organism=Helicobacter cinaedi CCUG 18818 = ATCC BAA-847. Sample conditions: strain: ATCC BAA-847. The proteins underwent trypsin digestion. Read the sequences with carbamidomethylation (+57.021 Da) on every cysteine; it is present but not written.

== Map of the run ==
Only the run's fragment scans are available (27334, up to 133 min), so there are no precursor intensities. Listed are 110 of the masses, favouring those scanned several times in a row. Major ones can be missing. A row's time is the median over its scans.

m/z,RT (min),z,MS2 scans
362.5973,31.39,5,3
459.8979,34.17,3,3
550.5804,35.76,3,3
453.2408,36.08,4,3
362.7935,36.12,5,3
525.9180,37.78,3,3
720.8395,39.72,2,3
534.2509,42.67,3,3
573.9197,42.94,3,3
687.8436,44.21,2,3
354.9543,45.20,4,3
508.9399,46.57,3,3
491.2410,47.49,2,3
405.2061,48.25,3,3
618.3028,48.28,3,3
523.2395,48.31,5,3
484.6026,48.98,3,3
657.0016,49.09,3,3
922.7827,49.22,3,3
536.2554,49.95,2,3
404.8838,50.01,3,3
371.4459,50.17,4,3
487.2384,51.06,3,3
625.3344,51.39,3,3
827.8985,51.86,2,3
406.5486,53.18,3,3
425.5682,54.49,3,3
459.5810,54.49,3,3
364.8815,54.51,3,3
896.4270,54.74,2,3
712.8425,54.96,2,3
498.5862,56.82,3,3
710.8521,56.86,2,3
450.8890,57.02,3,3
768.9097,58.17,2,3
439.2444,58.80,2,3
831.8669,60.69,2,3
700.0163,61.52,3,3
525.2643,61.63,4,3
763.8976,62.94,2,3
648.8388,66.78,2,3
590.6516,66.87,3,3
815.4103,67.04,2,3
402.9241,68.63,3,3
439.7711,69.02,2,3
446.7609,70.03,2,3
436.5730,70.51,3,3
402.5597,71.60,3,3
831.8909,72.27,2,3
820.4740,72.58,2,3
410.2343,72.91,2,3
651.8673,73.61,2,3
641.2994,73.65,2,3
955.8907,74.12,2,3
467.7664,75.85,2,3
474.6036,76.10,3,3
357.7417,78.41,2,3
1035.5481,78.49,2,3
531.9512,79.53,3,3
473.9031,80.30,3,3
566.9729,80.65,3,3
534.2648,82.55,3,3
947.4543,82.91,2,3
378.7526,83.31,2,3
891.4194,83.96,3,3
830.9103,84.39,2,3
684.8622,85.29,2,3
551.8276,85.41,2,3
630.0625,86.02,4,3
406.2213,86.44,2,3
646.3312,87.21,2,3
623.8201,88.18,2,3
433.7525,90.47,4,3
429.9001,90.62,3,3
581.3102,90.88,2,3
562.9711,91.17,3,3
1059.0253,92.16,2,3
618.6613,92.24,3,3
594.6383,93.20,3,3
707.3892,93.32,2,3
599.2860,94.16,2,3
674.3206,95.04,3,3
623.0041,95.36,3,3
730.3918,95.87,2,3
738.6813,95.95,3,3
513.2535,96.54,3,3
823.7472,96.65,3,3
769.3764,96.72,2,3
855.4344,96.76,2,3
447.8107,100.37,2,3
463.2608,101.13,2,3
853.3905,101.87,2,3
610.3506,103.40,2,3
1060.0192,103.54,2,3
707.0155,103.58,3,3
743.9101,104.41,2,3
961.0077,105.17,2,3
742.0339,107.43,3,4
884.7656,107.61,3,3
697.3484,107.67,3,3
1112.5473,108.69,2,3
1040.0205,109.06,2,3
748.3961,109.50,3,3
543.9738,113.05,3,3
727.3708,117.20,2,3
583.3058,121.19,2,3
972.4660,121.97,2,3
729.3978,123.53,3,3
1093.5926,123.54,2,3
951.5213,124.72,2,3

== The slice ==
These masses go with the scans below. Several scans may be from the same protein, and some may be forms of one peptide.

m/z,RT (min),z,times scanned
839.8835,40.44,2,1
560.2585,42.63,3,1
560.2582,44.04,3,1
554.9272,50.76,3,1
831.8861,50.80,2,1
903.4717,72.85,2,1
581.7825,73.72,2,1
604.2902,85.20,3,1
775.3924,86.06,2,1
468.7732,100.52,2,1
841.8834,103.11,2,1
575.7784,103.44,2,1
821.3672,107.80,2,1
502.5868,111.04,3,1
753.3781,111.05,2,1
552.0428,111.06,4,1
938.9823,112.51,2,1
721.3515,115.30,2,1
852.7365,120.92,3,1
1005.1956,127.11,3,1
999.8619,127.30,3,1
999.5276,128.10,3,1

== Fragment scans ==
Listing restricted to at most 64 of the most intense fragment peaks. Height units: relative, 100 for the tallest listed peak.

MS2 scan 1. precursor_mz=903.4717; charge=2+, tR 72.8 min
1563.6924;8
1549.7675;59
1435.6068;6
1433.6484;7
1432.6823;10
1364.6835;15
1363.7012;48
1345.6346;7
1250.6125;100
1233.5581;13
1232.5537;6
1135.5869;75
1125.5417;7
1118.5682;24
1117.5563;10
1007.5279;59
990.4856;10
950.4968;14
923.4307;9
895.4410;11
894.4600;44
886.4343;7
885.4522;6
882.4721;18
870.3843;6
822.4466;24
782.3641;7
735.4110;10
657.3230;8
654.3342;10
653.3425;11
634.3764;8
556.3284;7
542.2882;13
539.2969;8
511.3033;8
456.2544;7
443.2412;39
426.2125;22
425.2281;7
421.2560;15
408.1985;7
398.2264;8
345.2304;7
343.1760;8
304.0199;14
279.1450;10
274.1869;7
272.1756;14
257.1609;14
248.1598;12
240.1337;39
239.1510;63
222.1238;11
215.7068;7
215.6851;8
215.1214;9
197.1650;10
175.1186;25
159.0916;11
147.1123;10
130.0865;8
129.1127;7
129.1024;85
Proposed sequence: QKWIDQGQSTNVFVR (confident)
From: Ribonucleoside-diphosphate reductase (HCBAA847_1083, A0AAI8MMM3)
Fragment ions: 175.12 y_1 | 274.19 y_2 | 421.26 y_3 | 634.38 y_5 | 735.41 y_6 | 822.45 y_7 | 950.50 y_8 | 1007.53 y_9 | 1135.59 y_10 | 1250.61 y_11 | 1363.70 y_12 | 1549.77 y_13 | 257.16 b_2 | 443.24 b_3 | 556.33 b_4 | 990.49 y_9-NH3 | 1118.57 y_10-NH3 | 239.15 b_2-H2O | 240.13 b_2-NH3 | 425.23 b_3-H2O | 426.21 b_3-NH3 | 539.30 b_4-NH3 | 653.34 b_5-H2O | 654.33 b_5-NH3 | 894.46 parent-H2O²⁺ | 129.11 imm R | 159.09 imm W

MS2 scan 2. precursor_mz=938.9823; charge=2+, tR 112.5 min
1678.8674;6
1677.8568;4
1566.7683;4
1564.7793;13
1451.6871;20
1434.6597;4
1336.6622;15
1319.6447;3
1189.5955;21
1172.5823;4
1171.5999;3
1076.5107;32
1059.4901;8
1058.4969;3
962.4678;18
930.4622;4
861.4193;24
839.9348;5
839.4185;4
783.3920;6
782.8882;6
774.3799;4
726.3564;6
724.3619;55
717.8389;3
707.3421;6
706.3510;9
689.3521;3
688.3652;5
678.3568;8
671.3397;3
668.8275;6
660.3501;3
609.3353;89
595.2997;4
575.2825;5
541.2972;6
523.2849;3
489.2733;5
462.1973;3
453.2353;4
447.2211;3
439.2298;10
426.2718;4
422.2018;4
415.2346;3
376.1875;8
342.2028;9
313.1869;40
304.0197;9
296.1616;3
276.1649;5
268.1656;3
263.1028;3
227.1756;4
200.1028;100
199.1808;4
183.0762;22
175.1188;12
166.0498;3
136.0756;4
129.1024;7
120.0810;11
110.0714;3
Proposed sequence: none found

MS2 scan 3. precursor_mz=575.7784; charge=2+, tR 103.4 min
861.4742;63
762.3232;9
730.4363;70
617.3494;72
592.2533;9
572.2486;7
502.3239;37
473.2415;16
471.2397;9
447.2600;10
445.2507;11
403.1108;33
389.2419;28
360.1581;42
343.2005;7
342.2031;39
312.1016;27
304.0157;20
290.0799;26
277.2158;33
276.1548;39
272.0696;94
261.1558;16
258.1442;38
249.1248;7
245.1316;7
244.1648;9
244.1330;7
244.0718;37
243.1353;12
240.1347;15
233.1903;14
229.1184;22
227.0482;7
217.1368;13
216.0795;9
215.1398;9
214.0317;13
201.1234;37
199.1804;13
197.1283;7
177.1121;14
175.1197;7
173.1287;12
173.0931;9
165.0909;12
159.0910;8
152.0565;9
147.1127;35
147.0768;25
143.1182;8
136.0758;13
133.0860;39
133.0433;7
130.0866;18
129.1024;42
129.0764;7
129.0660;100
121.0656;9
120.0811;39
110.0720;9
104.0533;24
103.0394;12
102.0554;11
Proposed sequence: ECMLDLLEK (confident)
From: PhoU family protein (phoU, A0AAI8ML53)
Fragment ions: 147.11 y_1 | 276.15 y_2 | 389.24 y_3 | 502.32 y_4 | 617.35 y_5 | 730.44 y_6 | 861.47 y_7 | 290.08 b_2 | 129.10 y_1-H2O | 130.09 y_1-NH3 | 258.14 y_2-H2O | 272.07 b_2-H2O | 403.11 b_3-H2O | 102.06 a_1 | 201.12 int LD-CO | 215.14 int LE-CO | 217.14 int ML-CO | 229.12 int LD | 243.14 int LE | 245.13 int ML | 342.20 int LDL | 360.16 int MLD | 473.24 int MLDL | 104.05 imm M | 133.04 imm C(cam)

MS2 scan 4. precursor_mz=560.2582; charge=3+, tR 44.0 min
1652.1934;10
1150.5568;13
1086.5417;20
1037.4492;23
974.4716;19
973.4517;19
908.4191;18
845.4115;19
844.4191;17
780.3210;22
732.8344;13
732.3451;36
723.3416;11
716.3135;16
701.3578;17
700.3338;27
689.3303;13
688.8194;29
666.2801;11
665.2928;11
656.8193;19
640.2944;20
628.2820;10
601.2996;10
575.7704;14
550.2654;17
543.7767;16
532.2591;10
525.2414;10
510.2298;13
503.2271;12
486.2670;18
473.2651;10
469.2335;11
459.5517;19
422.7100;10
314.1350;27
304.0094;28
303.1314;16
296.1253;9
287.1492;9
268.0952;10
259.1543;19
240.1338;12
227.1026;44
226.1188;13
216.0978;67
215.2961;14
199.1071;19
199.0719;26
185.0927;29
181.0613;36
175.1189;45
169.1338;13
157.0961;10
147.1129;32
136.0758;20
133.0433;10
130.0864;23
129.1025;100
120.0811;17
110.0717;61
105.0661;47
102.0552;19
Proposed sequence: SQSPEIEKDDM(ox)IDR (confident)
From: Ribonucleoside-diphosphate reductase (HCBAA847_1083, A0AAI8MMM3)
Fragment ions: 175.12 y_1 | 550.27 y_4 | 665.29 y_5 | 780.32 y_6 | 908.42 y_7 | 1037.45 y_8 | 1150.56 y_9 | 575.77 y_9²⁺ | 640.29 y_10²⁺ | 688.82 y_11²⁺ | 459.55 y_11³⁺ | 732.35 y_12²⁺ | 216.10 b_2 | 303.13 b_3 | 486.27 y_4-CH4SO | 532.26 y_4-H2O | 844.42 y_7-CH4SO | 973.45 y_8-CH4SO | 510.23 y_8-H2O²⁺ | 1086.54 y_9-CH4SO | 543.78 y_9-CH4SO²⁺ | 656.82 y_11-CH4SO²⁺ | 700.33 y_12-CH4SO²⁺ | 723.34 y_12-H2O²⁺ | 199.07 b_2-NH3 | 296.13 int SPE-H2O | 314.14 int SPE | 102.06 imm E

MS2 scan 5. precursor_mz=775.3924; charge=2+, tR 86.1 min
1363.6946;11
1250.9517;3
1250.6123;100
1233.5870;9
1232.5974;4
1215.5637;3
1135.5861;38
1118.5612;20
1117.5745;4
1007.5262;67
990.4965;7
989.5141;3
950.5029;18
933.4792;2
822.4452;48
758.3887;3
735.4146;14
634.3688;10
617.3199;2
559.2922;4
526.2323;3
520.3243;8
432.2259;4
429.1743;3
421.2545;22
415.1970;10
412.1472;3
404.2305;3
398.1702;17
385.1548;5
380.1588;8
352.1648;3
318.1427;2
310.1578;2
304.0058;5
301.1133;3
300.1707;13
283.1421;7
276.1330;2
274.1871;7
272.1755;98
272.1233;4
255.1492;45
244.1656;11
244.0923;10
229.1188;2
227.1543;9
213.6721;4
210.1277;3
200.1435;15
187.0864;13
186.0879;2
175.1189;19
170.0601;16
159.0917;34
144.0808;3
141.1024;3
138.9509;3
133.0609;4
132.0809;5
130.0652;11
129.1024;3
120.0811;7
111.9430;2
Relative to scan 1, this peptide measures about 256.16 Da lighter. Shared peaks include scan 1's y_5, y_6, y_7, y_8, y_9, y_10, y_11 and y_12. Moved by the same mass: that scan's b_4 to 300.17 (b_2 here).
Proposed sequence: WIDQGQSTNVFVR (confident)
From: Ribonucleoside-diphosphate reductase (HCBAA847_1083, A0AAI8MMM3)
Fragment ions: 175.12 y_1 | 274.19 y_2 | 421.25 y_3 | 520.32 y_4 | 634.37 y_5 | 735.41 y_6 | 822.45 y_7 | 950.50 y_8 | 1007.53 y_9 | 1135.59 y_10 | 1250.61 y_11 | 1363.69 y_12 | 300.17 b_2 | 415.20 b_3 | 404.23 y_3-NH3 | 933.48 y_8-NH3 | 989.51 y_9-H2O | 990.50 y_9-NH3 | 1117.57 y_10-H2O | 1118.56 y_10-NH3 | 559.29 y_10-H2O²⁺ | 1232.60 y_11-H2O | 1233.59 y_11-NH3 | 526.23 b_4-NH3 | 272.18 a_2 | 186.09 int QG | 229.12 int ID | 244.09 int DQ | 301.11 int DQG | 429.17 int DQGQ | 120.08 imm F | 159.09 imm W

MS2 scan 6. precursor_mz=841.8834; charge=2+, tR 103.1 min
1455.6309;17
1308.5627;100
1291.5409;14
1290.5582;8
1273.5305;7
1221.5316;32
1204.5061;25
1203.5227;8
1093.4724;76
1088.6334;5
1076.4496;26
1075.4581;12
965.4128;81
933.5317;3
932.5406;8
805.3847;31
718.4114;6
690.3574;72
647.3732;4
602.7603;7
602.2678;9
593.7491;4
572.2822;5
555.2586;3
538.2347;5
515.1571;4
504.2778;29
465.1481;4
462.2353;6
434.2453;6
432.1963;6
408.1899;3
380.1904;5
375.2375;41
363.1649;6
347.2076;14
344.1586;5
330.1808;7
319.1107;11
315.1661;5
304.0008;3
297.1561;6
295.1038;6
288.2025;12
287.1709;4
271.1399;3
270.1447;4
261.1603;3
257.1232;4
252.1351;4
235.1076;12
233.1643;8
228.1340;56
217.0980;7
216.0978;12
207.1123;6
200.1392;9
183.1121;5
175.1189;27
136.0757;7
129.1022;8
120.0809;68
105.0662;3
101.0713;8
Proposed sequence: GGLFSQQCDWESLR (confident)
From: Ribonucleoside-diphosphate reductase (HCBAA847_1083, A0AAI8MMM3)
Fragment ions: 175.12 y_1 | 288.20 y_2 | 375.24 y_3 | 504.28 y_4 | 690.36 y_5 | 805.38 y_6 | 965.41 y_7 | 1093.47 y_8 | 1221.53 y_9 | 1308.56 y_10 | 1455.63 y_11 | 228.13 b_3 | 462.24 b_5 | 1075.46 y_8-H2O | 1076.45 y_8-NH3 | 538.23 y_8-H2O²⁺ | 1203.52 y_9-H2O | 1204.51 y_9-NH3 | 602.27 y_9-H2O²⁺ | 602.76 y_9-NH3²⁺ | 1290.56 y_10-H2O | 1291.54 y_10-NH3 | 572.28 b_6-H2O | 200.14 a_3 | 207.11 int FS-CO | 216.10 int SQ | 217.10 int FS-H2O | 233.16 int LF-CO | 235.11 int FS | 257.12 int QQ | 261.16 int LF | 344.16 int SQQ | 363.16 int FSQ | 101.07 imm Q | 120.08 imm F

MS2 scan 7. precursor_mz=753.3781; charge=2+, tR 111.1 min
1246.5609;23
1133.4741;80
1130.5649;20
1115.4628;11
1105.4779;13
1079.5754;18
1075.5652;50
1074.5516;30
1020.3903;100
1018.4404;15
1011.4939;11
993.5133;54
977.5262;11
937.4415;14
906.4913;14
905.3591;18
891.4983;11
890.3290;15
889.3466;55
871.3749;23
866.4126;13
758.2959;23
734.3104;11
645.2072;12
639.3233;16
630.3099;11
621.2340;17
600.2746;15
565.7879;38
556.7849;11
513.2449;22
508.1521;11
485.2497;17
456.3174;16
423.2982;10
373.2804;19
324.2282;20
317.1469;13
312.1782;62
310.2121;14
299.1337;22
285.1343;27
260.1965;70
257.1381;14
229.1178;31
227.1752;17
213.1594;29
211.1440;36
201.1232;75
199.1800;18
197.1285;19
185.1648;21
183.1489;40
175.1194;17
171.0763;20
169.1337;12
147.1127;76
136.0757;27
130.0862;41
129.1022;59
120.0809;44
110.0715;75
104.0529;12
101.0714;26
Proposed sequence: DIFHSCEMLILK (confident)
From: PhoU family protein (phoU, A0AAI8ML53)
Fragment ions: 147.11 y_1 | 260.20 y_2 | 373.28 y_3 | 993.51 y_8 | 1130.56 y_9 | 565.79 y_9²⁺ | 639.32 y_10²⁺ | 229.12 b_2 | 513.24 b_4 | 600.27 b_5 | 889.35 b_7 | 1020.39 b_8 | 1133.47 b_9 | 1246.56 b_10 | 129.10 y_1-H2O | 130.09 y_1-NH3 | 556.78 y_9-H2O²⁺ | 1115.46 b_9-H2O | 201.12 a_2 | 485.25 a_4 | 1105.48 a_9 | 199.18 int LI-CO | 227.18 int LI | 257.14 int FH-CO | 285.13 int FH | 508.15 int SCEM | 104.05 imm M | 110.07 imm H | 120.08 imm F

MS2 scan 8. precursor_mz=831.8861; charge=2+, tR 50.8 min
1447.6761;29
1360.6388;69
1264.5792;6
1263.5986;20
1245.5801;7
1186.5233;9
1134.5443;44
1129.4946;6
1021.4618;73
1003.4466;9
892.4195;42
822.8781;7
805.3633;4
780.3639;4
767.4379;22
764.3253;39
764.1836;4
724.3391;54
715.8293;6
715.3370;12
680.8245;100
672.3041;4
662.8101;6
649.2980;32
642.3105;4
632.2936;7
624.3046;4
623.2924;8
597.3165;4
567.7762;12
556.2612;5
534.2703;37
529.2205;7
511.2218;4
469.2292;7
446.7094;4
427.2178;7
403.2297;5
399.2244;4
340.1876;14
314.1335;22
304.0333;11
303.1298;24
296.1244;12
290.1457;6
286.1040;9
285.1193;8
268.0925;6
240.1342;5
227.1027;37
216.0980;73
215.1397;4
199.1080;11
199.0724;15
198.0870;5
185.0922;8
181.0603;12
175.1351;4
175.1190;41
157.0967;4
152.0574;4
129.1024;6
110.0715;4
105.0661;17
Relative to scan 4, the neutral mass is about 16.00 Da lighter. Shared peaks include scan 4's b_2, b_3 and y_1. Shifted by that mass: scan 4's y_4 to 534.27, y_5 to 649.30, y_6 to 764.33, y_7 to 892.42, y_8 to 1021.46.
Proposed sequence: SQSPEIEKDDMIDR (confident)
From: Ribonucleoside-diphosphate reductase (HCBAA847_1083, A0AAI8MMM3)
Fragment ions: 175.12 y_1 | 290.15 y_2 | 403.23 y_3 | 534.27 y_4 | 649.30 y_5 | 764.33 y_6 | 892.42 y_7 | 446.71 y_7²⁺ | 1021.46 y_8 | 1134.54 y_9 | 567.78 y_9²⁺ | 1263.60 y_10 | 632.29 y_10²⁺ | 1360.64 y_11 | 680.82 y_11²⁺ | 1447.68 y_12 | 724.34 y_12²⁺ | 216.10 b_2 | 303.13 b_3 | 529.22 b_5 | 642.31 b_6 | 1129.49 b_10 | 1003.45 y_8-H2O | 1245.58 y_10-H2O | 623.29 y_10-H2O²⁺ | 672.30 y_11-NH3²⁺ | 715.34 y_12-H2O²⁺ | 715.83 y_12-NH3²⁺ | 198.09 b_2-H2O | 199.07 b_2-NH3 | 285.12 b_3-H2O | 286.10 b_3-NH3 | 624.30 b_6-H2O | 822.88 parent-H2O²⁺ | 157.10 int SP-CO | 185.09 int SP | 199.11 int PE-CO | 227.10 int PE | 296.12 int SPE-H2O | 314.13 int SPE | 340.19 int PEI | 427.22 int SPEI | 469.23 int PEIE

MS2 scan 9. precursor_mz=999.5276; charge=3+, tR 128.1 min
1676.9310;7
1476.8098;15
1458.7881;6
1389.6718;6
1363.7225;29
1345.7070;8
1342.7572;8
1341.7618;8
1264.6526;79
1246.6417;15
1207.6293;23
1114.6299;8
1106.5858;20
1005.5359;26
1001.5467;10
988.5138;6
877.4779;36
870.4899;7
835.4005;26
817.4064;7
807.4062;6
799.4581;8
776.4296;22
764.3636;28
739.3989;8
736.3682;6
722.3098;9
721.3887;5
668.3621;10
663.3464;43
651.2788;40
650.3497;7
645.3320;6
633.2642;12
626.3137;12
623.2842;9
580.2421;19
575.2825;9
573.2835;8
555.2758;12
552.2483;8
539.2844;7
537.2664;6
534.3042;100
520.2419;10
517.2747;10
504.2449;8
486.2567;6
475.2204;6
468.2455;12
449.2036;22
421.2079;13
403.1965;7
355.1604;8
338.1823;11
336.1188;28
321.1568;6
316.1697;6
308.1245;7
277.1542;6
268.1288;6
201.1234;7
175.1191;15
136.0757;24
Proposed sequence: N(deam)GYLMAIAPTSSISILVGTTQTIEPVYR (confident)
From: Ribonucleoside-diphosphate reductase (HCBAA847_1083, A0AAI8MMM3)
Fragment ions: 175.12 y_1 | 338.18 y_2 | 534.30 y_4 | 663.35 y_5 | 776.43 y_6 | 877.48 y_7 | 1005.54 y_8 | 1106.59 y_9 | 1207.63 y_10 | 1264.65 y_11 | 1363.72 y_12 | 1476.81 y_13 | 1676.93 y_15 | 336.12 b_3 | 449.20 b_4 | 580.24 b_5 | 651.28 b_6 | 764.36 b_7 | 835.40 b_8 | 321.16 y_2-NH3 | 517.27 y_4-NH3 | 645.33 y_5-H2O | 988.51 y_8-NH3 | 1246.64 y_11-H2O | 1345.71 y_12-H2O | 1458.79 y_13-H2O | 633.26 b_6-H2O | 1389.67 b_14-H2O | 308.12 a_3 | 421.21 a_4 | 552.25 a_5 | 623.28 a_6 | 736.37 a_7 | 807.41 a_8 | 201.12 int SI | 277.15 int YL | 316.17 int LMA | 486.26 int PTSSI | 573.28 int PTSSIS | 136.08 imm Y

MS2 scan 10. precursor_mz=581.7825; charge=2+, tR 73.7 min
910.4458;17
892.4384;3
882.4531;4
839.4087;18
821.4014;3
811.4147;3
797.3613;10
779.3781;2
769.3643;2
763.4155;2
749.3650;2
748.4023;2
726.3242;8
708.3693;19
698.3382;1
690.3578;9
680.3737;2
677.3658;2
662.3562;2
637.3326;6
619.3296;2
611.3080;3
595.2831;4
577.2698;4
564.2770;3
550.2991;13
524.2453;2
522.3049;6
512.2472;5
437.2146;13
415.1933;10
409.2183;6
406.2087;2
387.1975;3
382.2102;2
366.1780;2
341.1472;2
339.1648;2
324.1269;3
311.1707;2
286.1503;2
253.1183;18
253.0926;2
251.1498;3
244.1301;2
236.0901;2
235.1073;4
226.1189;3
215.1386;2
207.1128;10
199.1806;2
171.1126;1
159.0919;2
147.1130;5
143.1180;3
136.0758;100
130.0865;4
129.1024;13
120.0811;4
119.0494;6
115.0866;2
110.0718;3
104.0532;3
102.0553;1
Proposed sequence: IADHISAMAYA (confident)
From: PhoU family protein (phoU, A0AAI8ML53)
Fragment ions: 253.12 y_2 | 437.21 b_4 | 550.30 b_5 | 637.33 b_6 | 708.37 b_7 | 839.41 b_8 | 910.45 b_9 | 235.11 y_2-H2O | 690.36 b_7-H2O | 821.40 b_8-H2O | 892.44 b_9-H2O | 409.22 a_4 | 522.30 a_5 | 680.37 a_7 | 811.41 a_8 | 882.45 a_9 | 251.15 int HI | 253.09 int DH | 366.18 int DHI | 104.05 imm M | 110.07 imm H | 136.08 imm Y

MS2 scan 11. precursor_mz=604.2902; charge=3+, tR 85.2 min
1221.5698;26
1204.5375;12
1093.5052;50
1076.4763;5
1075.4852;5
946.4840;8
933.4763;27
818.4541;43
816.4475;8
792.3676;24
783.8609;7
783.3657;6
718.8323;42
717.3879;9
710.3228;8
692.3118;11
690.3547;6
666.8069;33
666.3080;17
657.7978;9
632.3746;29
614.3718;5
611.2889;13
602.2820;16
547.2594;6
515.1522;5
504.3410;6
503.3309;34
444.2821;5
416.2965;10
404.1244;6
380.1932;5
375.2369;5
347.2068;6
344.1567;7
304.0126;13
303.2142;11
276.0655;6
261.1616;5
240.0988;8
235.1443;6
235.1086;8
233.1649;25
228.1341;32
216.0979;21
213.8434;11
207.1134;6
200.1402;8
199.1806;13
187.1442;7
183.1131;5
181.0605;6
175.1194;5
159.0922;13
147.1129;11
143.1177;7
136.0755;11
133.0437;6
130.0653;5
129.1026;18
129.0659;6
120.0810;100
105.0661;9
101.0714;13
Relative to scan 6, the neutral mass is about 128.10 Da heavier. The peaks in common include scan 6's b_3. Moved by the same mass: that scan's y_1 to 303.21 (y_2 here), y_2 to 416.30 (y_3 here), y_3 to 503.33 (y_4 here), y_4 to 632.37 (y_5 here), y_5 to 818.45 (y_6 here).
Proposed sequence: GGLFSQQCDWESLRK (confident)
From: Ribonucleoside-diphosphate reductase (HCBAA847_1083, A0AAI8MMM3)
Fragment ions: 147.11 y_1 | 303.21 y_2 | 416.30 y_3 | 503.33 y_4 | 632.37 y_5 | 818.45 y_6 | 933.48 y_7 | 1093.51 y_8 | 547.26 y_8²⁺ | 1221.57 y_9 | 611.29 y_9²⁺ | 718.83 y_11²⁺ | 792.37 y_12²⁺ | 228.13 b_3 | 129.10 y_1-H2O | 1076.48 y_8-NH3 | 1204.54 y_9-NH3 | 602.28 y_9-H2O²⁺ | 666.31 y_10-H2O²⁺ | 666.81 y_10-NH3²⁺ | 710.32 y_11-NH3²⁺ | 783.37 y_12-H2O²⁺ | 783.86 y_12-NH3²⁺ | 200.14 a_3 | 207.11 int FS-CO | 216.10 int SQ | 233.16 int LF-CO | 235.11 int FS | 261.16 int LF | 276.07 int CD | 344.16 int SQQ | 404.12 int QCD | 101.07 imm Q | 120.08 imm F | 133.04 imm C(cam) | 159.09 imm W

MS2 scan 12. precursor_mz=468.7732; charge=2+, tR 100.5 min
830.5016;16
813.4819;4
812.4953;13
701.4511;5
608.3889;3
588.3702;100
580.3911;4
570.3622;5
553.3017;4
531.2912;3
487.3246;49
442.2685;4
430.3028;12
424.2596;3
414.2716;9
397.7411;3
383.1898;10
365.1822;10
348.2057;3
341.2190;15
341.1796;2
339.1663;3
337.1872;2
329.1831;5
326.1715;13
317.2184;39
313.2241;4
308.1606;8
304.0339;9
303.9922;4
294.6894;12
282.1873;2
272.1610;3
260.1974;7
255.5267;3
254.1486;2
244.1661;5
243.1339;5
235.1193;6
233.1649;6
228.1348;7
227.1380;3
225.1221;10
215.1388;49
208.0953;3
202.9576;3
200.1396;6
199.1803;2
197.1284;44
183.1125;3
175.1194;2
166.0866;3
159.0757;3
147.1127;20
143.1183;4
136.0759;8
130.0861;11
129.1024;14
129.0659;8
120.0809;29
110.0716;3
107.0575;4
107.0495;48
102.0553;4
Proposed sequence: TYEILGLK (likely)
From: Uncharacterized protein (HCCG_01195, A0ABN0BB44), if the peptide is right
Fragment ions: 147.11 y_1 | 260.20 y_2 | 317.22 y_3 | 430.30 y_4 | 129.10 y_1-H2O | 130.09 y_1-NH3 | 102.06 imm E | 136.08 imm Y

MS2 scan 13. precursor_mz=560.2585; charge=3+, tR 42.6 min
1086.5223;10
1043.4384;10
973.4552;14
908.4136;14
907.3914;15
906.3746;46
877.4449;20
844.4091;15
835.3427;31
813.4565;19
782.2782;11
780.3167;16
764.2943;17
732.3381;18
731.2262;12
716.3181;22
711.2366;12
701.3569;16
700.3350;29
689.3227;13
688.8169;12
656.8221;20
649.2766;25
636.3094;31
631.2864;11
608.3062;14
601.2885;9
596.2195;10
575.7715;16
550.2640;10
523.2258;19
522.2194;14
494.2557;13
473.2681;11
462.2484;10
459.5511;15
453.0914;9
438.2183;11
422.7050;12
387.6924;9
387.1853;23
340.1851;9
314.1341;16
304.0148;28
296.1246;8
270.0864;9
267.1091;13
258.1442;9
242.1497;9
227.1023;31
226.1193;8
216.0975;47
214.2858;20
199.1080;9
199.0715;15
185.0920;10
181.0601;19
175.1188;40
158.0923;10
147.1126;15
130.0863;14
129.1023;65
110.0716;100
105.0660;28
The same precursor as scan 4. Recurring here: scan 4's y_1, y_4, y_6, y_7, y_9²⁺, y_11²⁺, y_11³⁺ and y_12²⁺.
Proposed sequence: SQSPEIEKDDM(ox)IDR (confident)
From: Ribonucleoside-diphosphate reductase (HCBAA847_1083, A0AAI8MMM3)
Fragment ions: 175.12 y_1 | 550.26 y_4 | 780.32 y_6 | 908.41 y_7 | 575.77 y_9²⁺ | 688.82 y_11²⁺ | 459.55 y_11³⁺ | 732.34 y_12²⁺ | 216.10 b_2 | 158.09 y_1-NH3 | 601.29 y_5-CH4SO | 716.32 y_6-CH4SO | 844.41 y_7-CH4SO | 973.46 y_8-CH4SO | 631.29 y_10-H2O²⁺ | 656.82 y_11-CH4SO²⁺ | 700.34 y_12-CH4SO²⁺ | 199.07 b_2-NH3 | 689.32 y_11²⁺ iso1

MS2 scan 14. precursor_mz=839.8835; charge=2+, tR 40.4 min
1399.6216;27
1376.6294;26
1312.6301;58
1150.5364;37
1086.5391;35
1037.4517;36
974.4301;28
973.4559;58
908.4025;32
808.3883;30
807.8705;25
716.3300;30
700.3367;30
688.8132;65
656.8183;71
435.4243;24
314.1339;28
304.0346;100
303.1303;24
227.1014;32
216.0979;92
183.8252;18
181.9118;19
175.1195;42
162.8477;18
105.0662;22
Same neutral mass as scan 4, in a different charge state, but 4 min earlier. Recurring here: that scan's b_2, b_3, y_1, y_7, y_8, y_9 and y_11²⁺.
Proposed sequence: SQSPEIEKDDM(ox)IDR (probable)
From: Ribonucleoside-diphosphate reductase (HCBAA847_1083, A0AAI8MMM3)
Fragment ions: 175.12 y_1 | 908.40 y_7 | 1037.45 y_8 | 1150.54 y_9 | 1376.63 y_11 | 688.81 y_11²⁺ | 216.10 b_2 | 303.13 b_3 | 973.46 y_8-CH4SO | 1086.54 y_9-CH4SO | 1312.63 y_11-CH4SO | 656.82 y_11-CH4SO²⁺ | 314.13 int SPE

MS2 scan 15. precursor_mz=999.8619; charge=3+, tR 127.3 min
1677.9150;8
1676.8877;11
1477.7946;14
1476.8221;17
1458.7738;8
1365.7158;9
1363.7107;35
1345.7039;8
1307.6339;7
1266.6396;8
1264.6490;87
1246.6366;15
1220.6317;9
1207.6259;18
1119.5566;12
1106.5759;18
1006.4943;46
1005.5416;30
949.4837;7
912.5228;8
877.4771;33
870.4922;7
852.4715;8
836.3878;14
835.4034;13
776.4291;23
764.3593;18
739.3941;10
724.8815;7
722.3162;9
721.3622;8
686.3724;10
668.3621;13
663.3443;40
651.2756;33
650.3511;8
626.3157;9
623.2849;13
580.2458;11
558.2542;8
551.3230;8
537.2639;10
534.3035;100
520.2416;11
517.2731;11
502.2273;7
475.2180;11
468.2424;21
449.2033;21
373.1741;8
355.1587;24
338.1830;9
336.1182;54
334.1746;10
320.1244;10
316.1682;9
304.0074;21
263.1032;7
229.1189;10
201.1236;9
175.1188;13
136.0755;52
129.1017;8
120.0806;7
Proposed sequence: N(deam)GYLMAIAPTSSISILVGTTQTIEPVYR via the M+1 peak (probable)
From: Ribonucleoside-diphosphate reductase (HCBAA847_1083, A0AAI8MMM3)
Fragment ions: 175.12 y_1 | 338.18 y_2 | 534.30 y_4 | 663.34 y_5 | 776.43 y_6 | 877.48 y_7 | 1005.54 y_8 | 1106.58 y_9 | 1207.63 y_10 | 1264.65 y_11 | 1363.71 y_12 | 1476.82 y_13 | 336.12 b_3 | 449.20 b_4 | 580.25 b_5 | 651.28 b_6 | 764.36 b_7 | 835.40 b_8 | 517.27 y_4-NH3 | 1246.64 y_11-H2O | 1345.70 y_12-H2O | 1458.77 y_13-H2O | 623.28 a_6 | 201.12 int SI | 316.17 int LMA | 334.17 int GYL | 373.17 int PTSS | 136.08 imm Y

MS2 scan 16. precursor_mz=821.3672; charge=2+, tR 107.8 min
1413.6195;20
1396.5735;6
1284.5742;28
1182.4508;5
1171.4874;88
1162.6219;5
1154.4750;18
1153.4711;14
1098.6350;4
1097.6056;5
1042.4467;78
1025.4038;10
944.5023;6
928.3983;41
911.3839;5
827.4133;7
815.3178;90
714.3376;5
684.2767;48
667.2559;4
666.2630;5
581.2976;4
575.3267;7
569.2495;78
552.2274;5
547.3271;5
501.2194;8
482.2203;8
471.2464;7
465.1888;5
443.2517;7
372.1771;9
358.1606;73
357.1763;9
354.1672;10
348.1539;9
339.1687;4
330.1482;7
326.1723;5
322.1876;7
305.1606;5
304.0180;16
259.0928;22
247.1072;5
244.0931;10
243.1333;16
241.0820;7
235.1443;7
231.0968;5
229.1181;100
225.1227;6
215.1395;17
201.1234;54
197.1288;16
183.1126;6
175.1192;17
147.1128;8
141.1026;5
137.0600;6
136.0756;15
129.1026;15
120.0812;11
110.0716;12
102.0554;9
Proposed sequence: VEEIENLMDSCFR (confident)
From: PhoU family protein (phoU, A0AAI8ML53)
Fragment ions: 175.12 y_1 | 322.19 y_2 | 482.22 y_3 | 569.25 y_4 | 684.28 y_5 | 815.32 y_6 | 928.40 y_7 | 1042.45 y_8 | 1171.49 y_9 | 1284.57 y_10 | 1413.62 y_11 | 229.12 b_2 | 358.16 b_3 | 471.25 b_4 | 714.34 b_6 | 827.41 b_7 | 305.16 y_2-NH3 | 465.19 y_3-NH3 | 552.23 y_4-NH3 | 666.26 y_5-H2O | 667.26 y_5-NH3 | 911.38 y_7-NH3 | 1153.47 y_9-H2O | 1396.57 y_11-NH3 | 201.12 a_2 | 443.25 a_4 | 215.14 int EI-CO | 225.12 int EI-H2O | 231.10 int EE-CO | 241.08 int EE-H2O | 243.13 int EI | 244.09 int EN | 259.09 int EE | 339.17 int IEN-H2O | 354.17 int EEI-H2O | 357.18 int IEN | 372.18 int EEI | 501.22 int EEIE | 102.06 imm E | 120.08 imm F | 1154.48 y_9-H2O iso1

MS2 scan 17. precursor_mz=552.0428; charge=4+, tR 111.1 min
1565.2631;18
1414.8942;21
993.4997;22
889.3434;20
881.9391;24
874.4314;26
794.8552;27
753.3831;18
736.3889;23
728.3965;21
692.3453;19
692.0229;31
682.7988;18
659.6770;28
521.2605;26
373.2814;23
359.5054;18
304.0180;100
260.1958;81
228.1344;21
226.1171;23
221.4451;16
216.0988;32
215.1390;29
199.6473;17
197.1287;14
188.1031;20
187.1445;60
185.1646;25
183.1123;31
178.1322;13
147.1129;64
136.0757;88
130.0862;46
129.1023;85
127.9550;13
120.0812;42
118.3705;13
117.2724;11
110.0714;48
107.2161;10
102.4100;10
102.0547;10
Proposed sequence: LNTLEKDIFHSCEMLILK via the M+1 peak (probable)
From: PhoU family protein (phoU, A0AAI8ML53)
Fragment ions: 147.11 y_1 | 260.20 y_2 | 373.28 y_3 | 187.14 y_3²⁺ | 993.50 y_8 | 753.38 y_12²⁺ | 881.94 y_14²⁺ | 659.68 y_16³⁺ | 228.13 b_2 | 129.10 y_1-H2O | 130.09 y_1-NH3 | 102.05 imm E | 110.07 imm H | 120.08 imm F

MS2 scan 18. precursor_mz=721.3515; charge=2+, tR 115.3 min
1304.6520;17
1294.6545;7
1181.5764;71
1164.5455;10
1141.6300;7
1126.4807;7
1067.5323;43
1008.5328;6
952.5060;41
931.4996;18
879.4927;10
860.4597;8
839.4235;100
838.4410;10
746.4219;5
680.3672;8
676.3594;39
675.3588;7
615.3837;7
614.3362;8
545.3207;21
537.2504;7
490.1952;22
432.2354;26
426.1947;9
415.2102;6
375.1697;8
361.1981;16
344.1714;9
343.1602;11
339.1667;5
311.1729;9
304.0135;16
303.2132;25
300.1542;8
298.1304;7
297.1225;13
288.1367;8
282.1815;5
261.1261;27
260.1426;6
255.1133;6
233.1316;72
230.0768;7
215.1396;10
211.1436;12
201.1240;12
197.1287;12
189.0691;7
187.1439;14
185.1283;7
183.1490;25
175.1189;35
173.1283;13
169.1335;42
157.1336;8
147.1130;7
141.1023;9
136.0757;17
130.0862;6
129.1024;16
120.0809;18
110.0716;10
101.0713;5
Proposed sequence: M(ox)LNDIYMLAWR (confident)
From: Ribonucleoside-diphosphate reductase (HCBAA847_1083, A0AAI8MMM3)
Fragment ions: 175.12 y_1 | 361.20 y_2 | 432.24 y_3 | 545.32 y_4 | 676.36 y_5 | 839.42 y_6 | 952.51 y_7 | 1067.53 y_8 | 1181.58 y_9 | 1294.65 y_10 | 261.13 b_2 | 375.17 b_3 | 490.20 b_4 | 344.17 y_2-NH3 | 415.21 y_3-NH3 | 1164.55 y_9-NH3 | 197.13 b_2-CH4SO | 311.17 b_3-CH4SO | 426.19 b_4-CH4SO | 233.13 a_2 | 157.13 int LA-CO | 185.13 int LA | 230.08 int ND | 343.16 int LND | 136.08 imm Y

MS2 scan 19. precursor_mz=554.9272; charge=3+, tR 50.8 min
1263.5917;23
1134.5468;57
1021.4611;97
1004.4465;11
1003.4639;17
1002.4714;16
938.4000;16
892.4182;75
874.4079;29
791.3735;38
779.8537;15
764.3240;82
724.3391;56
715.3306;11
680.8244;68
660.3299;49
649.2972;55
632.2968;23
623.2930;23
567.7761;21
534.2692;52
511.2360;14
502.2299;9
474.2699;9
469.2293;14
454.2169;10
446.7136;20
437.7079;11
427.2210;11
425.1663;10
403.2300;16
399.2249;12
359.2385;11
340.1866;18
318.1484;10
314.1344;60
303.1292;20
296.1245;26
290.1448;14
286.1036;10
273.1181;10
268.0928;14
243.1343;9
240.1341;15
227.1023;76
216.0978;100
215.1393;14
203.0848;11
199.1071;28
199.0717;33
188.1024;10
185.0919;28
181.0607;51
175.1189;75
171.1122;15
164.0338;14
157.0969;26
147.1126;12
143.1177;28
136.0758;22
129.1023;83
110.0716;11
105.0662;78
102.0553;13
The same neutral mass as scan 8, at another charge and at about the same time. Shared peaks include scan 8's y_7²⁺, y_8, y_9, y_9²⁺, y_10, y_10²⁺, y_11²⁺ and y_12²⁺.
Proposed sequence: SQSPEIEKDDMIDR (confident)
From: Ribonucleoside-diphosphate reductase (HCBAA847_1083, A0AAI8MMM3)
Fragment ions: 175.12 y_1 | 290.14 y_2 | 403.23 y_3 | 534.27 y_4 | 649.30 y_5 | 764.32 y_6 | 892.42 y_7 | 446.71 y_7²⁺ | 1021.46 y_8 | 511.24 y_8²⁺ | 1134.55 y_9 | 567.78 y_9²⁺ | 1263.59 y_10 | 632.30 y_10²⁺ | 680.82 y_11²⁺ | 454.22 y_11³⁺ | 724.34 y_12²⁺ | 216.10 b_2 | 303.13 b_3 | 273.12 y_2-NH3 | 874.41 y_7-H2O | 437.71 y_7-H2O²⁺ | 502.23 y_8-H2O²⁺ | 623.29 y_10-H2O²⁺ | 715.33 y_12-H2O²⁺ | 779.85 y_13-NH3²⁺ | 199.07 b_2-NH3 | 286.10 b_3-NH3 | 188.10 a_2 | 157.10 int SP-CO | 185.09 int SP | 199.11 int PE-CO | 215.14 int EI-CO | 227.10 int PE | 243.13 int EI | 296.12 int SPE-H2O | 314.13 int SPE | 340.19 int PEI | 427.22 int SPEI | 469.23 int PEIE | 102.06 imm E

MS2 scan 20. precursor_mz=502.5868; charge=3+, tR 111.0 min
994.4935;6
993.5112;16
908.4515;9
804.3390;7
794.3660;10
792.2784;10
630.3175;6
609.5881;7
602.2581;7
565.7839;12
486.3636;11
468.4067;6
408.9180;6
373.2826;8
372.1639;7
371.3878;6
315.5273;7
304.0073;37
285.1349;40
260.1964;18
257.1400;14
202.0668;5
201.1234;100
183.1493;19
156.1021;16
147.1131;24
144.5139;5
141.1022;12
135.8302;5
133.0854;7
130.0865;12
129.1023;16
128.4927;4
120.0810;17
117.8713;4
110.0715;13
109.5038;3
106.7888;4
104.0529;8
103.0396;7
Same neutral mass as scan 7, at another charge and at about the same time. Recurring here: scan 7's y_1, y_2, y_3, y_8 and y_9²⁺.
Proposed sequence: DIFHSCEMLILK (confident)
From: PhoU family protein (phoU, A0AAI8ML53)
Fragment ions: 147.11 y_1 | 260.20 y_2 | 373.28 y_3 | 486.36 y_4 | 993.51 y_8 | 565.78 y_9²⁺ | 129.10 y_1-H2O | 130.09 y_1-NH3 | 630.32 y_10-H2O²⁺ | 201.12 a_2 | 257.14 int FH-CO | 285.13 int FH | 372.16 int FHS | 104.05 imm M | 110.07 imm H | 120.08 imm F

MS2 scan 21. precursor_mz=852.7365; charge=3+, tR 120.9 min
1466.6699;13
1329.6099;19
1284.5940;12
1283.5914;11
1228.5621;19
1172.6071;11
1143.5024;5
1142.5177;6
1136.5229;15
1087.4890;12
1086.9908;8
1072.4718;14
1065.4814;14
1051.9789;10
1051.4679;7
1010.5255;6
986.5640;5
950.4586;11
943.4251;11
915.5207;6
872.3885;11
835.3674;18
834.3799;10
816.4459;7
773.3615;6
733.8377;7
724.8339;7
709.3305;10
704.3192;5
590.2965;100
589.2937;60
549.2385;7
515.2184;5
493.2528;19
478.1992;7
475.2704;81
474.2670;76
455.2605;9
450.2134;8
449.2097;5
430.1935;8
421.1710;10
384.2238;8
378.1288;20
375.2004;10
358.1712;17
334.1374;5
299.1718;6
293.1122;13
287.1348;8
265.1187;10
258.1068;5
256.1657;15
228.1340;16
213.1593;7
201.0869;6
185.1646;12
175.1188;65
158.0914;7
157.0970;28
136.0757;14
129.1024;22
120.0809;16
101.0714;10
Proposed sequence: unknown

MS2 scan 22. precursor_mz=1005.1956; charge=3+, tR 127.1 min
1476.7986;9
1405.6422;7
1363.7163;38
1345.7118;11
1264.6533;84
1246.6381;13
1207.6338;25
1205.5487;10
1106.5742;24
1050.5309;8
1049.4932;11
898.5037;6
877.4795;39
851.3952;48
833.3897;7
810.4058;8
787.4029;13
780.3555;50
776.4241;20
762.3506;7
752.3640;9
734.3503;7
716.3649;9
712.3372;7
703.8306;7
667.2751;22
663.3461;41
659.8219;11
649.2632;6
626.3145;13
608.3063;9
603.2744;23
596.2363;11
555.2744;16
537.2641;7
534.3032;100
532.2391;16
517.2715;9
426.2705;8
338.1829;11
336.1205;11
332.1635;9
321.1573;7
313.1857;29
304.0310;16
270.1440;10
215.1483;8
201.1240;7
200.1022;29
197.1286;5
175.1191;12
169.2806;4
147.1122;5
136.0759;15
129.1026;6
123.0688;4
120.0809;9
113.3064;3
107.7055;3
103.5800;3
Proposed sequence: N(deam)GYLM(ox)AIAPTSSISILVGTTQTIEPVYR via the M+1 peak (probable)
From: Ribonucleoside-diphosphate reductase (HCBAA847_1083, A0AAI8MMM3)
Fragment ions: 175.12 y_1 | 338.18 y_2 | 534.30 y_4 | 663.35 y_5 | 776.42 y_6 | 877.48 y_7 | 1106.57 y_9 | 1207.63 y_10 | 1264.65 y_11 | 1363.72 y_12 | 1476.80 y_13 | 336.12 b_3 | 596.24 b_5 | 667.28 b_6 | 780.36 b_7 | 851.40 b_8 | 1049.49 b_10 | 321.16 y_2-NH3 | 517.27 y_4-NH3 | 1246.64 y_11-H2O | 1345.71 y_12-H2O | 532.24 b_5-CH4SO | 603.27 b_6-CH4SO | 649.26 b_6-H2O | 716.36 b_7-CH4SO | 762.35 b_7-H2O | 787.40 b_8-CH4SO | 833.39 b_8-H2O | 1205.55 b_12-H2O | 1405.64 b_14-H2O | 752.36 a_7 | 197.13 int PV | 201.12 int SI | 270.14 int APT | 332.16 int LM(ox)A | 136.08 imm Y

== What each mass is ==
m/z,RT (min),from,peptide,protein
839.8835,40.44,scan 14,SQSPEIEKDDM(ox)IDR,Ribonucleoside-diphosphate reductase (A0AAI8MMM3)
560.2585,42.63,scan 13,SQSPEIEKDDM(ox)IDR,Ribonucleoside-diphosphate reductase (A0AAI8MMM3)
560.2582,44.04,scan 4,SQSPEIEKDDM(ox)IDR,Ribonucleoside-diphosphate reductase (A0AAI8MMM3)
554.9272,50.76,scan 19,SQSPEIEKDDMIDR,Ribonucleoside-diphosphate reductase (A0AAI8MMM3)
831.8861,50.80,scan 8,SQSPEIEKDDMIDR,Ribonucleoside-diphosphate reductase (A0AAI8MMM3)
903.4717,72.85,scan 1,QKWIDQGQSTNVFVR,Ribonucleoside-diphosphate reductase (A0AAI8MMM3)
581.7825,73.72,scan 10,IADHISAMAYA,phoU
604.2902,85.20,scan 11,GGLFSQQCDWESLRK,Ribonucleoside-diphosphate reductase (A0AAI8MMM3)
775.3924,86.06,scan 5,WIDQGQSTNVFVR,Ribonucleoside-diphosphate reductase (A0AAI8MMM3)
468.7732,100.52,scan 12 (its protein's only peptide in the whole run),TYEILGLK (uncertain),"Uncharacterized protein (A0ABN0BB44), if the peptide is right (rests on one peptide)"
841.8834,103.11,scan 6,GGLFSQQCDWESLR,Ribonucleoside-diphosphate reductase (A0AAI8MMM3)
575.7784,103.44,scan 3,ECMLDLLEK,phoU
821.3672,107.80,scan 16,VEEIENLMDSCFR,phoU
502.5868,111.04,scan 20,DIFHSCEMLILK,phoU
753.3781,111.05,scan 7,DIFHSCEMLILK,phoU
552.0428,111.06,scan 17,LNTLEKDIFHSCEMLILK via the M+1 peak,phoU
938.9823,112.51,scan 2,unassigned,-
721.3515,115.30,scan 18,M(ox)LNDIYMLAWR,Ribonucleoside-diphosphate reductase (A0AAI8MMM3)
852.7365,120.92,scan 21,unassigned,-
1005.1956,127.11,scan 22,N(deam)GYLM(ox)AIAPTSSISILVGTTQTIEPVYR via the M+1 peak,Ribonucleoside-diphosphate reductase (A0AAI8MMM3)
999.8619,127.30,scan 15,N(deam)GYLMAIAPTSSISILVGTTQTIEPVYR via the M+1 peak,Ribonucleoside-diphosphate reductase (A0AAI8MMM3)
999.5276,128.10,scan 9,N(deam)GYLMAIAPTSSISILVGTTQTIEPVYR,Ribonucleoside-diphosphate reductase (A0AAI8MMM3)

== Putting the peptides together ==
- Scans 1, 4, 5, 6, 8, 9, 11, 13, 14, 15, 18, 19 and 22: 7 peptides of Ribonucleoside-diphosphate reductase (HCBAA847_1083, A0AAI8MMM3). These scans cover residues 632-646, 655-682, 728-742, 750-760 and 771-784 of its 792 residues.
- Scans 3, 7, 10, 16, 17 and 20: 5 peptides of PhoU family protein (phoU, A0AAI8ML53). These scans cover residues 49-66, 107-115, 135-147 and 180-190 of its 190 residues.